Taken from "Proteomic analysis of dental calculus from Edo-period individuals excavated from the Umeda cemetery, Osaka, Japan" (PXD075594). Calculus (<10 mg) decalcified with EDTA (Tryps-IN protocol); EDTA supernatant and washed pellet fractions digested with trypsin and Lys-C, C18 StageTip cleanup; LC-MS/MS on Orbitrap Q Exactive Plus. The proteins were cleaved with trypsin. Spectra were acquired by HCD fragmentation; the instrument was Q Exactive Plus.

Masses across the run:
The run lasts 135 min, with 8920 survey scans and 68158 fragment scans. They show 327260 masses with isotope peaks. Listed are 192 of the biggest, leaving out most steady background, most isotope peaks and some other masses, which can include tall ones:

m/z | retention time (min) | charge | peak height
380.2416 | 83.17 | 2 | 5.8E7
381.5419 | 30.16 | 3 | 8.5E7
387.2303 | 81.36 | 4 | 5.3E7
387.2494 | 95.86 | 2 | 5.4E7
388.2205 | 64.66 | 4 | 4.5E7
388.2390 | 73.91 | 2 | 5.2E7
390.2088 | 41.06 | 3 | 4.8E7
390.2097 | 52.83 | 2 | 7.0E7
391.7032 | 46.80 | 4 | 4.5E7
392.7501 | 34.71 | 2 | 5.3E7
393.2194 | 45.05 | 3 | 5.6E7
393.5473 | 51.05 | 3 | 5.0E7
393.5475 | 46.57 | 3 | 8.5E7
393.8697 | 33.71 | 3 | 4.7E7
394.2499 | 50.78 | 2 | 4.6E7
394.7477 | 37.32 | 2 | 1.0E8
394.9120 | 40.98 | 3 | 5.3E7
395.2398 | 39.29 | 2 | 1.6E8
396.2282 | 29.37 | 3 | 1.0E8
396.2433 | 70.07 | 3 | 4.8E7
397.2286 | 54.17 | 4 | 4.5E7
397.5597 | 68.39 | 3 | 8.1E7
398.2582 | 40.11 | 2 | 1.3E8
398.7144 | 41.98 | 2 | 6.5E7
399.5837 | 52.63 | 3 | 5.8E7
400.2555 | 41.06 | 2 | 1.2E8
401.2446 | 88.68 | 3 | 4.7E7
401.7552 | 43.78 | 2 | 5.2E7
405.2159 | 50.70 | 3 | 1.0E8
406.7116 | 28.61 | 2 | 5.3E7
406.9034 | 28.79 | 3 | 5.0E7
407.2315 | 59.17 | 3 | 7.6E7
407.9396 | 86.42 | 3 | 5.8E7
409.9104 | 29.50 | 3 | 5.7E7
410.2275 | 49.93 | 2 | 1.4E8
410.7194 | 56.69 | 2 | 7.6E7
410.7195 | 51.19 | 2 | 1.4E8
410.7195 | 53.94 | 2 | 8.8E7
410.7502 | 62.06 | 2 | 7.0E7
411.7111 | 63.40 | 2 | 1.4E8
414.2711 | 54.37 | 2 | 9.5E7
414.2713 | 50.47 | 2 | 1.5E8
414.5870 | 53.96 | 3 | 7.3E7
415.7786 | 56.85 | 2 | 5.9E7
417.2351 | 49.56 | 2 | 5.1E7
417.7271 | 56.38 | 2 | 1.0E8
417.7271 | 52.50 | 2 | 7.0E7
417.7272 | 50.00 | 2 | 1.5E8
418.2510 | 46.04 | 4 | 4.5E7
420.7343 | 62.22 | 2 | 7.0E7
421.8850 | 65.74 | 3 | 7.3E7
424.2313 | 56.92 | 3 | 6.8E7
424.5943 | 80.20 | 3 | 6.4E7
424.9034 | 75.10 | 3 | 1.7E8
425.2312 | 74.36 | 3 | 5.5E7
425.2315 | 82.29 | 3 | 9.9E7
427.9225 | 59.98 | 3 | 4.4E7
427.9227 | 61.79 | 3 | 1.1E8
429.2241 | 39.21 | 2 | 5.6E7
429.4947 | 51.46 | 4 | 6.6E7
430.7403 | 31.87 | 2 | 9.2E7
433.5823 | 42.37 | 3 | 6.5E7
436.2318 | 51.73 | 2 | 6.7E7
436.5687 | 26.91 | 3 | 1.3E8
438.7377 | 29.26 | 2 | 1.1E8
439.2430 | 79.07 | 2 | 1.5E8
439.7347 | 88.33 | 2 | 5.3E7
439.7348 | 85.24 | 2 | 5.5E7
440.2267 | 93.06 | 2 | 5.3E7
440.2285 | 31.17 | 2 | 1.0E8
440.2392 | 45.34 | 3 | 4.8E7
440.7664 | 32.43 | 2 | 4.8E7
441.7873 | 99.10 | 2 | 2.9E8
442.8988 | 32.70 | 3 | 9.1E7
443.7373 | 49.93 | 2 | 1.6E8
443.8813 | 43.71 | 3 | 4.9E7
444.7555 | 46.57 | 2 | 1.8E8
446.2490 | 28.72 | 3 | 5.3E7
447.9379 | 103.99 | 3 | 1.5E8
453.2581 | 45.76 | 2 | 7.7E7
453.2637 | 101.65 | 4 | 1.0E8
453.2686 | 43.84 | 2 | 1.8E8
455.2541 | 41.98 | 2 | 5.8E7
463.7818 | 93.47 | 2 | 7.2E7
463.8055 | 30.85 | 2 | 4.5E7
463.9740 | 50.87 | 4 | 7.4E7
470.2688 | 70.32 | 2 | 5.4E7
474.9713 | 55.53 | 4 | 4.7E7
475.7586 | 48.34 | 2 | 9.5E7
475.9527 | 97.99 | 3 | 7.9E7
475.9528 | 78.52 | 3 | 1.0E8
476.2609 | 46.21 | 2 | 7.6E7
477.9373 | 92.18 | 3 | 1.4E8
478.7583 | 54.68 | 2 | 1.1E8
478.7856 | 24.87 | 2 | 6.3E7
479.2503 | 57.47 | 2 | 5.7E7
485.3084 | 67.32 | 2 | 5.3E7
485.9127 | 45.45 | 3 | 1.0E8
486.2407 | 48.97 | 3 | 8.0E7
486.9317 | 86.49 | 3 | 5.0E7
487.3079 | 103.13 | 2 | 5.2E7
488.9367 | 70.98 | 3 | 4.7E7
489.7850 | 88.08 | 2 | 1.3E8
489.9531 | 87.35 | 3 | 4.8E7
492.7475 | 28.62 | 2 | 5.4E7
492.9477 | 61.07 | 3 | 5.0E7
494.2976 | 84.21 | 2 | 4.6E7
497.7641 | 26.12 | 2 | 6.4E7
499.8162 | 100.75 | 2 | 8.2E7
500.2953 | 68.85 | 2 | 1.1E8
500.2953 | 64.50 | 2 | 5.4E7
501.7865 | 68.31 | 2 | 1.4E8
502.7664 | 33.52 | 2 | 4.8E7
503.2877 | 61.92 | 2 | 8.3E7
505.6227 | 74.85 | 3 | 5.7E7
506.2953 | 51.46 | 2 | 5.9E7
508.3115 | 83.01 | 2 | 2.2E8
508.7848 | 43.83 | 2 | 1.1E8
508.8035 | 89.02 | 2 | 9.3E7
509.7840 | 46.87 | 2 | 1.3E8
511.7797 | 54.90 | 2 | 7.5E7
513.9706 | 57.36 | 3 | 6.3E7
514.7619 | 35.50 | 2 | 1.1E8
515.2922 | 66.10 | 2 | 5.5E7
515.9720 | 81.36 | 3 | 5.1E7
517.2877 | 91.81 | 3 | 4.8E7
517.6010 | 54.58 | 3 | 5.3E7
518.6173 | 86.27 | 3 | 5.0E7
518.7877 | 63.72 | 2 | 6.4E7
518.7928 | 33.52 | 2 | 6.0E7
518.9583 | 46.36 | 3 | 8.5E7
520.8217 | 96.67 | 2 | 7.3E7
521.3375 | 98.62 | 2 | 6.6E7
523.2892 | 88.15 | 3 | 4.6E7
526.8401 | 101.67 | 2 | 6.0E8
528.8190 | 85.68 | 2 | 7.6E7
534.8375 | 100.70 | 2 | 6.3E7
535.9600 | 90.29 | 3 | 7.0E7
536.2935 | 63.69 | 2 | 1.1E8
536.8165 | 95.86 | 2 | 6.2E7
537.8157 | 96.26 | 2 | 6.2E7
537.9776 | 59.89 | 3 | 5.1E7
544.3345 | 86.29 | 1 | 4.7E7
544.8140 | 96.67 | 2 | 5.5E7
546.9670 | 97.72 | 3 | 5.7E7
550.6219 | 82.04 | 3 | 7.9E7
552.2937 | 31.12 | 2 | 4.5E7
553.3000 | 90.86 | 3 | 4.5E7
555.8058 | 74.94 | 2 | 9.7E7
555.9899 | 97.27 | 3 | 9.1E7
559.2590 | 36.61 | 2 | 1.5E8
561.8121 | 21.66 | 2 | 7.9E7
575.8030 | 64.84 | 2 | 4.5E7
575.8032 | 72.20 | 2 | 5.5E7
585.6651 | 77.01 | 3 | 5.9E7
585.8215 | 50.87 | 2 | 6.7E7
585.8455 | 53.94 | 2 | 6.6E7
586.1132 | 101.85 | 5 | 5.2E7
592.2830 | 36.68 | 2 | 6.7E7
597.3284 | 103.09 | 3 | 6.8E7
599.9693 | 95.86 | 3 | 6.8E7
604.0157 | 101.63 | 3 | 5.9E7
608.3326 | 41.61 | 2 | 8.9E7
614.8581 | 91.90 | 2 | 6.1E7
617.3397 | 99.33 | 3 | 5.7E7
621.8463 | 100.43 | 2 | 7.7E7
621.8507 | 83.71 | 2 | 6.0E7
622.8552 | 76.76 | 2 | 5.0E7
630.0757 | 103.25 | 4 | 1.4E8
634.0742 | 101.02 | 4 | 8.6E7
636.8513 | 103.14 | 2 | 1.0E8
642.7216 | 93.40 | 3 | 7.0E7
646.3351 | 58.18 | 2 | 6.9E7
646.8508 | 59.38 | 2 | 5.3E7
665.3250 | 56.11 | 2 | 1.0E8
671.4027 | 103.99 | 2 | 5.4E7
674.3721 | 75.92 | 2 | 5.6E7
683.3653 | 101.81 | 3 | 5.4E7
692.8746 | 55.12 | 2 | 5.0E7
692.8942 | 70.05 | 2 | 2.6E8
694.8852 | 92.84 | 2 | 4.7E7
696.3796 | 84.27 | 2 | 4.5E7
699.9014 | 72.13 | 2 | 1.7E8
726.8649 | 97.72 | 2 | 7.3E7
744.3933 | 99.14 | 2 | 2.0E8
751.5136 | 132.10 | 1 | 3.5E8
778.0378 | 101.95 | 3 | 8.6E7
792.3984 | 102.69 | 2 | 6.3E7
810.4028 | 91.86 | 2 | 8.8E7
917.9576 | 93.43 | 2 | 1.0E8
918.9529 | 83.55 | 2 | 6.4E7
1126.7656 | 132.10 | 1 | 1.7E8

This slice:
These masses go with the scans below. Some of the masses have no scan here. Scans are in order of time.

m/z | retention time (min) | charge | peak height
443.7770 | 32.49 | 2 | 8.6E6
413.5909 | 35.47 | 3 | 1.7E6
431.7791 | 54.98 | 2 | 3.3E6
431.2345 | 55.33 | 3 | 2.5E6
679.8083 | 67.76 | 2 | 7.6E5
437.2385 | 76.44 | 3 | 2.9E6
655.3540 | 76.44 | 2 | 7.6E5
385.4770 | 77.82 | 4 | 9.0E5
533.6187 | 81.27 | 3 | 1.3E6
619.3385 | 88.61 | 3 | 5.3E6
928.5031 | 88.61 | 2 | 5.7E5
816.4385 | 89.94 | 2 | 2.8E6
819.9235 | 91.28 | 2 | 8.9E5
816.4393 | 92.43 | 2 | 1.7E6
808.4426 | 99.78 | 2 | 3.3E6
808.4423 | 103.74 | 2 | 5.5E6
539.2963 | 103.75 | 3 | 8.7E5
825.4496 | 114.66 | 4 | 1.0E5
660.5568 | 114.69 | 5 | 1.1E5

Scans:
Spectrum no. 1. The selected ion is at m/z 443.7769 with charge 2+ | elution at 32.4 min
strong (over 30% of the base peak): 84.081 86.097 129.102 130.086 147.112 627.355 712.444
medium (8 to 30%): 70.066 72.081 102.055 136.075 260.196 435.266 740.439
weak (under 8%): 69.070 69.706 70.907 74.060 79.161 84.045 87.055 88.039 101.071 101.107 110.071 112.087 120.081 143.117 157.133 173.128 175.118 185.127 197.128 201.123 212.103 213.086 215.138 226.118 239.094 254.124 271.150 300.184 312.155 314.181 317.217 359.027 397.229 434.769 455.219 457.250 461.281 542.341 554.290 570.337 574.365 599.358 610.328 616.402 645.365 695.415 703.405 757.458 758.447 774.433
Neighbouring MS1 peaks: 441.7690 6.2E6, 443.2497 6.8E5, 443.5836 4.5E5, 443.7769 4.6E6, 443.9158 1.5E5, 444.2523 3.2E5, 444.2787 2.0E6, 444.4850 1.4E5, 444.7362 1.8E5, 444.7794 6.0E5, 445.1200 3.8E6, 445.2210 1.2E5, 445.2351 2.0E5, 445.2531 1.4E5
Leading candidate: NRVSLGIK, probable, 90%
Assignments: imm(L/I) (86.097), y1 (147.112), b6 (627.355), y1-H2O (129.102), y1-NH3 (130.086), imm(K-NH3) (84.081), a7 (712.444), imm(V) (72.081), b7 (740.439), parent-NH3++ (435.266), y2 (260.196), y3 (317.217), b5 (570.337), b4 (457.250), parent-H2O++ (434.769), a5 (542.341), b2 (271.150), b2-NH3 (254.124), a6 (599.358), b6-NH3 (610.328), internal-SL-CO (173.128), y6 (616.402), internal-SL (201.123), a1 (87.055), imm(K) (101.107), b6++ (314.181), imm(R-NH3) (112.087)

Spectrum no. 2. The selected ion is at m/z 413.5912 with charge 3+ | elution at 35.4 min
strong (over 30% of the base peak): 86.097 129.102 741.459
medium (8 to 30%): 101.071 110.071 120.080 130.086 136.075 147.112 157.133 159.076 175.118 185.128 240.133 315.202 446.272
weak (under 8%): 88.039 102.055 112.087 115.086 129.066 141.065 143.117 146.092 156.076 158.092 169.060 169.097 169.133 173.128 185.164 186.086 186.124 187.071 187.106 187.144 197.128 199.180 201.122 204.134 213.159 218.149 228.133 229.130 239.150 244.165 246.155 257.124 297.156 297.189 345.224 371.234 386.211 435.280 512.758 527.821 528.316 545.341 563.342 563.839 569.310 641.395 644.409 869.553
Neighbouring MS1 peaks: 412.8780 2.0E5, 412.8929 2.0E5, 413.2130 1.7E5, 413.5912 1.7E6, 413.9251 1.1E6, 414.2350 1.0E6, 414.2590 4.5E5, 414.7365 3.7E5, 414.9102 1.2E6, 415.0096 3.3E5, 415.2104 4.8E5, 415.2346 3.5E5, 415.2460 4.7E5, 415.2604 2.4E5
Leading candidate: IAGQKPVVTVAR, confident, 99%
Assignments: imm(L/I) (86.097), y7 (741.459), a2 (157.133), imm(Q) (101.071), y1 (175.118), y4 (446.272), b2 (185.128), y5-NH3 (528.316), y5 (545.341), internal-AGQ (257.124), internal-VT-CO (173.128), internal-AG (129.066), internal-GQ (186.086), internal-VT (201.122), internal-PV (197.128), y8++ (435.280), y3 (345.224), y11++ isotope (563.839), y8 (869.553), y2-NH3 (229.130), internal-PV-CO (169.133), y11++ (563.342), imm(R-NH3) (112.087), y6 (644.409), y2 (246.155), y1-NH3 (158.092), y7++ (371.234), y10++ (527.821)

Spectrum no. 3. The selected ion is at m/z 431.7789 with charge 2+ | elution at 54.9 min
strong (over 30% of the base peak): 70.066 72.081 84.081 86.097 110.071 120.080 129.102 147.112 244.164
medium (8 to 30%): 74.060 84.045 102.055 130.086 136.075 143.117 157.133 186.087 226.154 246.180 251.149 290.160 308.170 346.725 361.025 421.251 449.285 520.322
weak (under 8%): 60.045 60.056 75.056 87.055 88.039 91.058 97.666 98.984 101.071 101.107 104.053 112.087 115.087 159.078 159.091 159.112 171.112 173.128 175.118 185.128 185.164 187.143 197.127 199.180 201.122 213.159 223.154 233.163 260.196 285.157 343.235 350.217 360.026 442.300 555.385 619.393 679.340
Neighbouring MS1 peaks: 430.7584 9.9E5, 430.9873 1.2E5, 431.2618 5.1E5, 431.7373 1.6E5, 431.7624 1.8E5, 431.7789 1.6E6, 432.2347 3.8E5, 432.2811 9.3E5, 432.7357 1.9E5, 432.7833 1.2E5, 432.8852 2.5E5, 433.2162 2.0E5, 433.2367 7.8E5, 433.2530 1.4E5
Leading candidate: GIHIVVPK, confident, 99%
Assignments: imm(L/I) (86.097), imm(P) (70.066), imm(V) (72.081), y1-H2O (129.102), y2 (244.164), imm(K-NH3) (84.081), imm(H) (110.071), y1 (147.112), a2 (143.117), y6++ (346.725), b3 (308.170), y1-NH3 (130.086), y2-H2O (226.154), b5 (520.322), b4 (421.251), internal-HIVV (449.285), internal-IH (251.149), b3-H2O (290.160), internal-HIV (350.217), internal-IH-CO (223.154), b6 (619.393), imm(K) (101.107), y5 (555.385), b2 (171.112), internal-IV-CO (185.164), internal-IV (213.159), y4 (442.300), y3 (343.235), internal-VP (197.127)

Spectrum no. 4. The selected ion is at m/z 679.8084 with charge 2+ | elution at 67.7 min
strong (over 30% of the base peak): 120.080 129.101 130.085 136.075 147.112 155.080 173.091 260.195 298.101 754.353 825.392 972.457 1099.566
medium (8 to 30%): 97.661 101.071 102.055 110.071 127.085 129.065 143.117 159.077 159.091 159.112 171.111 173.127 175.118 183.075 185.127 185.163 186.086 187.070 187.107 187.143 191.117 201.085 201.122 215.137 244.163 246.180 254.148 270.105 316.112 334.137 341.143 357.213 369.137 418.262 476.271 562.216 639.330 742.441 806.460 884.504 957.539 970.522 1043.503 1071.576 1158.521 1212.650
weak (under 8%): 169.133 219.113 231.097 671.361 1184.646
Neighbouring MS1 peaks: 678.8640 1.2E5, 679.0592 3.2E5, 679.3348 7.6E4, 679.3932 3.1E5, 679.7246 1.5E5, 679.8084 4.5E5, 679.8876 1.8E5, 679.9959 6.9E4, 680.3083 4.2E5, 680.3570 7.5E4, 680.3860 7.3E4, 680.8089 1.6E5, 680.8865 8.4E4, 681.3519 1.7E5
Leading candidate: EAN(deam)AFADYTEVK, confident, 99%
Assignments: y1-H2O (129.101), y1 (147.112), y7 (825.392), imm(F) (120.080), imm(Y) (136.075), b3-H2O (298.101), y1-NH3 (130.085), y8 (972.457), a2 (173.091), y6 (754.353), y5 (639.330), b2-H2O (183.075), a1 (102.055), b4-H2O (369.137), y2 (246.180), y4 (476.271), b2 (201.085), internal-AN(deam) (187.070), internal-AN(deam)-CO (159.077), b3 (316.112), internal-N(deam)AF (334.137), y10 (1158.521), y9 (1043.503), y3-H2O (357.213), internal-AF-CO (191.117), internal-AF (219.113), internal-TE (231.097)

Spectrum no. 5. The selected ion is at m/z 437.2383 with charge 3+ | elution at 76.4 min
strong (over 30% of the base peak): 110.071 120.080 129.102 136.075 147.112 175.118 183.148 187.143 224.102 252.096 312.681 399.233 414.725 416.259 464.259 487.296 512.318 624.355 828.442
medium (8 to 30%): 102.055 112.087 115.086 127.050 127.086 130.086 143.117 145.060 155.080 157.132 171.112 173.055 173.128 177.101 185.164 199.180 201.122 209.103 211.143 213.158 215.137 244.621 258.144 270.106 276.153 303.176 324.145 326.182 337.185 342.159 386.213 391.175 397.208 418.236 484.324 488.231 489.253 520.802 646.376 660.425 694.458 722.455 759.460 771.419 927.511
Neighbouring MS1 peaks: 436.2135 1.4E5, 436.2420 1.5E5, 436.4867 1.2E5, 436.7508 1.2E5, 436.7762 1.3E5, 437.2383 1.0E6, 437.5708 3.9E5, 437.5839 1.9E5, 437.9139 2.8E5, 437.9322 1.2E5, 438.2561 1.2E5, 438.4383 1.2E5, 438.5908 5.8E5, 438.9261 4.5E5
Leading candidate: DGPIVGFHAIGAR, confident, 99%
Assignments: y5 (487.296), imm(F) (120.080), imm(H) (110.071), y6++ (312.681), y9++ (464.259), internal-PI-CO (183.148), y8++ (414.725), y4 (416.259), y8 (828.442), y6 (624.355), b3-H2O (252.096), y4-NH3 (399.233), y1 (175.118), y3 (303.176), internal-PI (211.143), internal-IV-CO (185.164), y10++ (520.802), a2 (145.060), y7++ (386.213), internal-GP (155.080), internal-IG-CO (143.117), y9 (927.511), b3 (270.106), internal-GP-CO (127.086), internal-IV (213.158), internal-HA (209.103), b2 (173.055), internal-IG (171.112), y7 (771.419), imm(R-NH3) (112.087)

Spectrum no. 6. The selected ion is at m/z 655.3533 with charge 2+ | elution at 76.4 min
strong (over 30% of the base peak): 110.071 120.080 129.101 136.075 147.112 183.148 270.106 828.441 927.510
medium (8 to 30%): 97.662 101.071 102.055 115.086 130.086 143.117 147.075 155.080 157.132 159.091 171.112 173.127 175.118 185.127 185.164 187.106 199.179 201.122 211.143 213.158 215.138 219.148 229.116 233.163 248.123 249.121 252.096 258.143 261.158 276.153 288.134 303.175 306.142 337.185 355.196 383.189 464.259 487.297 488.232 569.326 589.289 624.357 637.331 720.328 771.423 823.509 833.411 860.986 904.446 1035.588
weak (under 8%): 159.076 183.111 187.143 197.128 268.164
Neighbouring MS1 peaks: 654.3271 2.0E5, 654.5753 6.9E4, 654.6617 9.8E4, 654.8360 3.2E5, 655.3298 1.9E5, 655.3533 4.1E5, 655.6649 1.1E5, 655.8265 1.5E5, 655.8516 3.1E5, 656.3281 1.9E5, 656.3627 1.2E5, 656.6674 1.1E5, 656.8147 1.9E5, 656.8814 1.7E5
Same neutral mass as scan 5, in a different charge state and at about the same time. The peaks in common include that scan's y1, y3, y5, y6, y7, y8, y9 and y9++.
Leading candidate: DGPIVGFHAIGAR, confident, 99%
Assignments: y8 (828.441), imm(F) (120.080), y9 (927.510), b3 (270.106), imm(H) (110.071), a4 (355.196), y6 (624.357), y1 (175.118), b4 (383.189), y9++ (464.259), y7 (771.423), y5 (487.297), y3 (303.175), y11++ (569.326), b3-H2O (252.096), internal-GPI (268.164)

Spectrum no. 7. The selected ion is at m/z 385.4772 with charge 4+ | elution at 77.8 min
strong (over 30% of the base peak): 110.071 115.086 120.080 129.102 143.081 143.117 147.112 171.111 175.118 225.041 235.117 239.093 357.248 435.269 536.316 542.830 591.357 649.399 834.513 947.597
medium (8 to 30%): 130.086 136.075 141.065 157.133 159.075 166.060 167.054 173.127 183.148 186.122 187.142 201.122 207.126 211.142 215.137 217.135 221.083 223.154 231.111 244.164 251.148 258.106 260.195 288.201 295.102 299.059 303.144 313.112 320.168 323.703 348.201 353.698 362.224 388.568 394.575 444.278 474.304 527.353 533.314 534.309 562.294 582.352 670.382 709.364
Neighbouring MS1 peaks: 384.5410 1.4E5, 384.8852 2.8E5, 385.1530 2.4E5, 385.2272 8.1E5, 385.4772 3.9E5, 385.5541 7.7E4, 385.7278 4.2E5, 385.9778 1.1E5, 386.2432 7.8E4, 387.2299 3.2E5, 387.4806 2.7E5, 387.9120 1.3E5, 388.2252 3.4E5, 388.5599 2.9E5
Leading candidate: VAADPHLGKLTFIR at M+1, confident, 99%
Assignments: imm(F) (120.080), internal-PH (235.117), y4 (536.316), a2 (143.117), y7 (834.513), b2 (171.111), imm(H) (110.071), y10++ (591.357), internal-AA-CO (115.086), y8 (947.597), y9++ (542.830), internal-AA (143.081), y3 (435.269), y5 (649.399), y1 (175.118), internal-HL (251.148), internal-HL-CO (223.154), y9+++ (362.224), y10+++ (394.575), internal-GK (186.122), y2 (288.201), internal-AAD (258.106), y8++ (474.304), internal-PHLGK (533.314), y10-H2O++ (582.352), internal-LT (215.137), internal-PHL (348.201), internal-LT-CO (187.142)

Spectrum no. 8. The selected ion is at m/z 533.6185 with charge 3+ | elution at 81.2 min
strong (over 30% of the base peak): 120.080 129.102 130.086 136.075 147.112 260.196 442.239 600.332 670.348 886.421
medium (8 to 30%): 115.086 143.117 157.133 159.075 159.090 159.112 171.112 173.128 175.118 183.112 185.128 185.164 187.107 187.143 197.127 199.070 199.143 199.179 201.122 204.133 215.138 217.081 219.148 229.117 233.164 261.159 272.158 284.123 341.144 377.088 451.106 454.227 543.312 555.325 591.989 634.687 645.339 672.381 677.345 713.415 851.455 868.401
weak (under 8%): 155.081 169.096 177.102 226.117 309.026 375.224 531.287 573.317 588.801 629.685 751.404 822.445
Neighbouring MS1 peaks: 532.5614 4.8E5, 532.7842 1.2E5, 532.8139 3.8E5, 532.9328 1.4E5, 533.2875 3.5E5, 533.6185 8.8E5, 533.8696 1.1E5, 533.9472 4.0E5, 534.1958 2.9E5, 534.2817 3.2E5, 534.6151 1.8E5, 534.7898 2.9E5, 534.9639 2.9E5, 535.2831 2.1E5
Leading candidate: RGVELDTDLGPADLK, confident, 99%
Assignments: y1-H2O (129.102), b8 (886.421), y6 (600.332), y1 (147.112), b6 (670.348), b4 (442.239), y1-NH3 (130.086), y2 (260.196), y5 (543.312), b5 (555.325), internal-PAD (284.123), y7 (713.415), internal-GPAD (341.144), y5++ (272.158), internal-GPA (226.117), y3 (375.224)

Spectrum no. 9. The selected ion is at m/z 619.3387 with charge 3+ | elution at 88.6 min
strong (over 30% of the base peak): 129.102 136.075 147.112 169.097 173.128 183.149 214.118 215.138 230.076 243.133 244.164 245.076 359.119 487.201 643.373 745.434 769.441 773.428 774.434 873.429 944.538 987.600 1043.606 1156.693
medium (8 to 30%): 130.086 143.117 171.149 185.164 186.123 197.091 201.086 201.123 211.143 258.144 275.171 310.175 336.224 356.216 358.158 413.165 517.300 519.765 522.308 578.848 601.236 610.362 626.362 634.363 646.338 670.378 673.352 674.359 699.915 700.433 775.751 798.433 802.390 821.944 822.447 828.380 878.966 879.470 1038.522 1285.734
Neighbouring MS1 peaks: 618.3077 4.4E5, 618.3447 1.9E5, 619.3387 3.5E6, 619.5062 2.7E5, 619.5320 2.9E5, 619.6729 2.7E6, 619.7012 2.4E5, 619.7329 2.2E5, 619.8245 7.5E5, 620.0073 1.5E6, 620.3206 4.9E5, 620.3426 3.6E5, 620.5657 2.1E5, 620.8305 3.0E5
Leading candidate: VNDEIEIVGIKEEIQK, confident, 99%
Assignments: y8 (944.538), y1-H2O (129.102), y9 (1043.606), y6 (774.434), y1 (147.112), internal-NDE (359.119), b2 (214.118), y11++ (643.373), internal-DEIE (487.201), y10 (1156.693), y1-NH3 (130.086), y2-NH3 (258.144), b2-NH3 (197.091), y11 (1285.734), y10++ (578.848), y12++ (699.915), y5 (646.338), y14++ isotope (822.447), internal-DEI (358.158), y9++ (522.308), y15++ isotope (879.470), y14++ (821.944), y2 (275.171), a2 (186.123), y4 (517.300), internal-IEI (356.216), y15++ (878.966), y11-H2O++ (634.363)

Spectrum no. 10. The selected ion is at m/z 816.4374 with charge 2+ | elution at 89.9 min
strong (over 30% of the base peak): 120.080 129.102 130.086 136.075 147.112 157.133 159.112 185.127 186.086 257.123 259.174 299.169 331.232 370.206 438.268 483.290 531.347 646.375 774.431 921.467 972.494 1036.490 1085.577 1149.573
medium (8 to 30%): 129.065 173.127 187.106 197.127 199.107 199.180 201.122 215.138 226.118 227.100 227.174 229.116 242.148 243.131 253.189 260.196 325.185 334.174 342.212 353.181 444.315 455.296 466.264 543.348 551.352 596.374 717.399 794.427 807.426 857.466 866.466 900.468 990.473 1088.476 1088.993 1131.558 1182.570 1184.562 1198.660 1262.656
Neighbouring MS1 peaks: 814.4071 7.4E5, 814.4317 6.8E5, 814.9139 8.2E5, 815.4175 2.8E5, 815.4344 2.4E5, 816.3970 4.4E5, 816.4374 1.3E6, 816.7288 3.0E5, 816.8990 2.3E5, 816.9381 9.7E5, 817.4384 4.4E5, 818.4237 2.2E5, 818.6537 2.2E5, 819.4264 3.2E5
Leading candidate: LAGQLLDM(ox)GADSIALK, confident, 99%
Assignments: y10 (1036.490), y5 (531.347), b4 (370.206), b2 (185.127), y10-CH4SO (972.494), y1-H2O (129.102), y8 (774.431), y11 (1149.573), internal-GQ (186.086), y1 (147.112), y6 (646.375), internal-AGQ (257.123), a2 (157.133), y9 (921.467), y11-CH4SO (1085.577), b5 (483.290), internal-GQL (299.169), y3 (331.232), y1-NH3 (130.086), a5 (455.296), y2 (260.196), y9-CH4SO (857.466), internal-LL (227.174), y12 (1262.656), b3 (242.148), internal-SI (201.122), a4 (342.212), y12-CH4SO (1198.660), b5-NH3 (466.264), y4 (444.315), internal-LL-CO (199.180), y11-H2O (1131.558), b4-NH3 (353.181), internal-AG (129.065), parent-H2O++ (807.426), internal-SI-CO (173.127), internal-LD (229.116), b6 (596.374)

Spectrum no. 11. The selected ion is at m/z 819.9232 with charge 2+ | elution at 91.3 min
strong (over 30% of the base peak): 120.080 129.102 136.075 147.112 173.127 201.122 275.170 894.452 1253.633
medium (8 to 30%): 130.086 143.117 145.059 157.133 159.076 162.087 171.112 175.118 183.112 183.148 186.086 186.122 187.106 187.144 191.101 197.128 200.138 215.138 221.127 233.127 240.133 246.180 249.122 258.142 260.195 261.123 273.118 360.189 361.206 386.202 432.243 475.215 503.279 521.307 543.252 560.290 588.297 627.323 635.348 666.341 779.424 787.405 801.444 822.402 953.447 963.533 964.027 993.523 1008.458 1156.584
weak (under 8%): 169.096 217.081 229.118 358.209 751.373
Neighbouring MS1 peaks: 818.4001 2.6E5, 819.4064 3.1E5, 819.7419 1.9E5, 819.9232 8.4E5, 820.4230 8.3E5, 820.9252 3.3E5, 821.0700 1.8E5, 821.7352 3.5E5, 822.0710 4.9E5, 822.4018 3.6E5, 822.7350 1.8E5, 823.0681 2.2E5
Leading candidate: LSGQPYVDLYAADVK, confident, 99%
Assignments: y11 (1253.633), b2 (201.122), y1-H2O (129.102), imm(Y) (136.075), y1 (147.112), y8 (894.452), a2 (173.127), y9 (993.523), internal-SGQ (273.118), internal-PY (261.123), y2 (246.180), y5 (503.279), internal-GQ (186.086), b4 (386.202), y1-NH3 (130.086), internal-PYVD (475.215), b3-H2O (240.133), y6 (666.341), internal-PY-CO (233.127), y10 (1156.584), y11++ (627.323), y7 (779.424), internal-PYV (360.189), internal-PYVDL (588.297), y4 (432.243), internal-SG (145.059), b3 (258.142), b2-H2O (183.112), y3 (361.206), internal-DL (229.118), a4 (358.209)

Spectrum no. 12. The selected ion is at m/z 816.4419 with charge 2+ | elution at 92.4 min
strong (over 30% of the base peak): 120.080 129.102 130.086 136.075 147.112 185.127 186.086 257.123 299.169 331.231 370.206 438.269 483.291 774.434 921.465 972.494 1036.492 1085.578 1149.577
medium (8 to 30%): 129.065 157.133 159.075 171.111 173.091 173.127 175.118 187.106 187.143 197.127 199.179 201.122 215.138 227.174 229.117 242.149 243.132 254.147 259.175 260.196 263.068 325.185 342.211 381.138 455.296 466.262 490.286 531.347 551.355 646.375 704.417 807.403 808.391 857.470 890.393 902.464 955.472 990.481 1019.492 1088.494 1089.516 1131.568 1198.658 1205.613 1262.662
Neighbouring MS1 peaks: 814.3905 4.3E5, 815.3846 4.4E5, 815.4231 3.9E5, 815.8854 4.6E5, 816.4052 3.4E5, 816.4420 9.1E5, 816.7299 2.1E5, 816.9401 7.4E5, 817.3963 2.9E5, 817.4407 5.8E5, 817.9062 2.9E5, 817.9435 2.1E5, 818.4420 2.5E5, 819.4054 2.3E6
Same precursor as scan 10, but 3 min later. Recurring here: scan 10's y3, y5, y6, y8, y9, y10, y11 and y12.
Leading candidate: LAGQLLDM(ox)GADSIALK, probable, 90%
Assignments: y10 (1036.492), y1-H2O (129.102), y10-CH4SO (972.494), b4 (370.206), y11 (1149.577), y1 (147.112), b2 (185.127), internal-GQ (186.086), y8 (774.434), internal-AGQ (257.123), y11-CH4SO (1085.578), internal-GQL (299.169), y1-NH3 (130.086), y3 (331.231), y9 (921.465), b5 (483.291), y2 (260.196), y5 (531.347), a2 (157.133), y12 (1262.662), y9-CH4SO (857.470), b3 (242.149), a5 (455.296), internal-LL (227.174), b5-NH3 (466.262), internal-SI (201.122), a4 (342.211), y12-CH4SO (1198.658), y6 (646.375), internal-LL-CO (199.179), internal-DM(ox) (263.068), internal-AG (129.065), y11-H2O (1131.568), internal-SI-CO (173.127), internal-LD (229.117)

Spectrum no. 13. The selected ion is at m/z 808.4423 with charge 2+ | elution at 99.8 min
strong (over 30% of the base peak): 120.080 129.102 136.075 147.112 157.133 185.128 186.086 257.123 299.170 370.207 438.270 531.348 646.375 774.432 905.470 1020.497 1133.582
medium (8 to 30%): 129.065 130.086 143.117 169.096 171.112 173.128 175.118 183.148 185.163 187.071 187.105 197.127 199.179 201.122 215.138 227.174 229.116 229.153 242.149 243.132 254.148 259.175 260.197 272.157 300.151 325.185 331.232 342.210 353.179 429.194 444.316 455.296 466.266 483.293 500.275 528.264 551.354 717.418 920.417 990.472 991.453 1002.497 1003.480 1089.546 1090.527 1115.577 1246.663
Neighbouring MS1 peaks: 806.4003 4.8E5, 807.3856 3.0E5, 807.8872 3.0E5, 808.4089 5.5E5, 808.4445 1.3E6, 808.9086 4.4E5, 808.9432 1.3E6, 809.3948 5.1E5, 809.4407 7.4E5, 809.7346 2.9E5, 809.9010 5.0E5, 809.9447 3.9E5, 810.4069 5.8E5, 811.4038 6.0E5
Against scan 10, the neutral mass is about 15.99 Da lighter. The peaks in common include that scan's b5, y1, y2, y3, y4, y5, y6 and y8. Moved by the same mass: that scan's y9 to 905.470, y10 to 1020.497, y11 to 1133.582, y12 to 1246.663.
Leading candidate: LAGQLLDMGADSIALK, confident, 99%
Assignments: y10 (1020.497), y8 (774.432), y1-H2O (129.102), b4 (370.207), b2 (185.128), y5 (531.348), y11 (1133.582), y9 (905.470), y1 (147.112), internal-AGQ (257.123), internal-GQ (186.086), y6 (646.375), internal-GQL (299.170), a2 (157.133), b5 (483.293), y1-NH3 (130.086), y3 (331.232), y2 (260.197), b5-NH3 (466.266), a5 (455.296), internal-SI (201.122), internal-LL (227.174), y12 (1246.663), b3 (242.149), a4 (342.210), internal-LD (229.116), internal-LL-CO (199.179), internal-AG (129.065), y4 (444.316), y10-NH3 (1003.480), y10-H2O (1002.497), y7 (717.418), internal-SIA-H2O (254.148), b4-NH3 (353.179), y11-H2O (1115.577), internal-SI-CO (173.128), internal-SIA (272.157), internal-AD (187.071)

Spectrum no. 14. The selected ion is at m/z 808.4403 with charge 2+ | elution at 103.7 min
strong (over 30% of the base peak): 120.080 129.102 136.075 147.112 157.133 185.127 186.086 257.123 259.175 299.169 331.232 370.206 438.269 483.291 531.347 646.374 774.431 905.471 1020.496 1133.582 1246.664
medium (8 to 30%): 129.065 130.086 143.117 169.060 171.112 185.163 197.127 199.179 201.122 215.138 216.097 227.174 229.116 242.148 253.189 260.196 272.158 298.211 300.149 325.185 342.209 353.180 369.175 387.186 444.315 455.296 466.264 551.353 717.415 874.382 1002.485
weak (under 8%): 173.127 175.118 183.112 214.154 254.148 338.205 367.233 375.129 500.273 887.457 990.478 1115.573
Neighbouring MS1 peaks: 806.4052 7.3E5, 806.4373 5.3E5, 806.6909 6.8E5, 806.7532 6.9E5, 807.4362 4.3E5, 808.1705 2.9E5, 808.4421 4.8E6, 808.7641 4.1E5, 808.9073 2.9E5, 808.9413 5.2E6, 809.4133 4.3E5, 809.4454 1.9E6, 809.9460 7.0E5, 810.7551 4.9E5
The same precursor as scan 13, but 4 min later. Recurring here: that scan's y5, y6, y7, y8, y9, y10, y11 and y12.
Leading candidate: LAGQLLDMGADSIALK, confident, 99%
Assignments: y10 (1020.496), y5 (531.347), y11 (1133.582), b2 (185.127), b4 (370.206), y8 (774.431), y9 (905.471), internal-GQ (186.086), y6 (646.374), internal-AGQ (257.123), y1-H2O (129.102), y1 (147.112), a2 (157.133), internal-GQL (299.169), y3 (331.232), y12 (1246.664), b5 (483.291), y2 (260.196), a4 (342.209), y1-NH3 (130.086), a5 (455.296), b3 (242.148), internal-LL (227.174), y4 (444.315), y7 (717.415), b5-NH3 (466.264), internal-SI (201.122), internal-LL-CO (199.179), internal-AG (129.065), b4-NH3 (353.180), internal-SIA (272.158), internal-LD (229.116), internal-ADSI (387.186), internal-IAL (298.211), y10-H2O (1002.485), internal-SI-CO (173.127), y9-H2O (887.457), y11-H2O (1115.573), internal-SIA-H2O (254.148), internal-SI-H2O (183.112), a3 (214.154), internal-DMGA (375.129)

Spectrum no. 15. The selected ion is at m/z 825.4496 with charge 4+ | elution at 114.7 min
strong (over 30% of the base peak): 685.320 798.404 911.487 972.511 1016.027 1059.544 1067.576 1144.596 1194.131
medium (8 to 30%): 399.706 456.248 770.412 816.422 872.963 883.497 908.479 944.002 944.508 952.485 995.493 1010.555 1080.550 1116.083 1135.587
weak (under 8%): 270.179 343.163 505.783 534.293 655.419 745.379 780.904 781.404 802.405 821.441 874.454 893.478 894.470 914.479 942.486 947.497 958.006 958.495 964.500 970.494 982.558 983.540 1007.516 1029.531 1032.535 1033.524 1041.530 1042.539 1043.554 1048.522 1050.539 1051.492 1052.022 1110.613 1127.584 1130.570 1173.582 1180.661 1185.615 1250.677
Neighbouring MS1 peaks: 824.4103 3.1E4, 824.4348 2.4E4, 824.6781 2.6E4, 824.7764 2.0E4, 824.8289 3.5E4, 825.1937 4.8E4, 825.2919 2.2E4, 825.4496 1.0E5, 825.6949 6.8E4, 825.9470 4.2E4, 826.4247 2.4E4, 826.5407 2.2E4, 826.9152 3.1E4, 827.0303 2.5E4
Leading candidate: RAAAEEGLLVGISSGAALAAASELARRPEFEGK at M+1, probable, 90%
Assignments: y23++ (1144.596), y21++ (1059.544), b8 (798.404), b9 (911.487), b11 (1067.576), y19++ (972.511), y20++ (1016.027), b7 (685.320), y24++ (1194.131), y22++ (1116.083), b10 (1010.555), y18++ isotope (944.508), y17++ (908.479), b9++ (456.248), y15++ (816.422), y18++ (944.002), y16++ (872.963), b8++ (399.706), a9 (883.497), a8 (770.412), y23-H2O++ (1135.587), b11++ (534.293), y20-NH3++ (1007.516), y25++ (1250.677), y14++ isotope (781.404), b7++ (343.163), a10 (982.558), y14++ (780.904), internal-LVG (270.179), b9-NH3 (894.470), b12 (1180.661), b10++ (505.783), y13++ (745.379), b9-H2O (893.478)

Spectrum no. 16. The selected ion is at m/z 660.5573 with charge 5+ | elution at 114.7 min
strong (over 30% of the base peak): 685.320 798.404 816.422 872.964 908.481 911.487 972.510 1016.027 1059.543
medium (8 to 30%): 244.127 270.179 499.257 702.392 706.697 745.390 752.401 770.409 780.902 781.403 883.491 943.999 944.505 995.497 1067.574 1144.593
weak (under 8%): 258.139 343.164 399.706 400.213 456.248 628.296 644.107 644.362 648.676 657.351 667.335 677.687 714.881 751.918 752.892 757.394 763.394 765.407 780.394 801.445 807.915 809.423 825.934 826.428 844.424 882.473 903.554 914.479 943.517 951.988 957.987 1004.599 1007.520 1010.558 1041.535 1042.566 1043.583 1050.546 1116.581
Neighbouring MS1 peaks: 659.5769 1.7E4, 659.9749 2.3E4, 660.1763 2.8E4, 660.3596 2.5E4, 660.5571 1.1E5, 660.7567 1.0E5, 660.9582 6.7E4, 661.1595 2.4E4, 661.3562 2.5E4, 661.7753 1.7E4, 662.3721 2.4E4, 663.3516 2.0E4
Leading candidate: RAAAEEGLLVGISSGAALAAASELARRPEFEGK at M+1, confident, 99%
Assignments: b8 (798.404), y21++ (1059.543), b9 (911.487), b7 (685.320), y19++ (972.510), y20++ (1016.027), y17++ (908.481), y15++ (816.422), y16++ (872.964), y18++ isotope (944.505), a8 (770.409), a9 (883.491), y14++ isotope (781.403), y23++ (1144.593), y14++ (780.902), y18++ (943.999), b11 (1067.574), y21+++ (706.697), internal-LVG (270.179), b5 (499.257), y13++ (745.390), b7++ (343.164), b9++ (456.248), b8++ (399.706), b11-NH3 (1050.546), b8-H2O (780.394), y19+++ (648.676), b6 (628.296), y20+++ (677.687), y11-H2O++ (657.351), y23+++ (763.394), b10 (1010.558), y7-H2O (844.424), y20-NH3++ (1007.520), y15-NH3++ (807.915)

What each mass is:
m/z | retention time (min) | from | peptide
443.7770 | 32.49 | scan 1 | NRVSLGIK
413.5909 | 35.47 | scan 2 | IAGQKPVVTVAR
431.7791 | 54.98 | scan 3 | GIHIVVPK
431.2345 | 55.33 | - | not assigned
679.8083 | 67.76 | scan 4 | EAN(deam)AFADYTEVK
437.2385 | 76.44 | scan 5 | DGPIVGFHAIGAR
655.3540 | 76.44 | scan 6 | DGPIVGFHAIGAR
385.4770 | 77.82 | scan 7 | VAADPHLGKLTFIR at M+1
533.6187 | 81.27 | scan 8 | RGVELDTDLGPADLK
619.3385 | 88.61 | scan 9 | VNDEIEIVGIKEEIQK
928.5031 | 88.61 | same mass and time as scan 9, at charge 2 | VNDEIEIVGIKEEIQK
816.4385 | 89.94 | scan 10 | LAGQLLDM(ox)GADSIALK
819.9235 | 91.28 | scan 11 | LSGQPYVDLYAADVK
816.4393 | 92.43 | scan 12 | LAGQLLDM(ox)GADSIALK
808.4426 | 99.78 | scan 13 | LAGQLLDMGADSIALK
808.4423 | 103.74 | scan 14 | LAGQLLDMGADSIALK
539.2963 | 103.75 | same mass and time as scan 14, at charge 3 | LAGQLLDMGADSIALK
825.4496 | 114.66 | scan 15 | RAAAEEGLLVGISSGAALAAASELARRPEFEGK at M+1
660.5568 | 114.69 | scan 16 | RAAAEEGLLVGISSGAALAAASELARRPEFEGK at M+1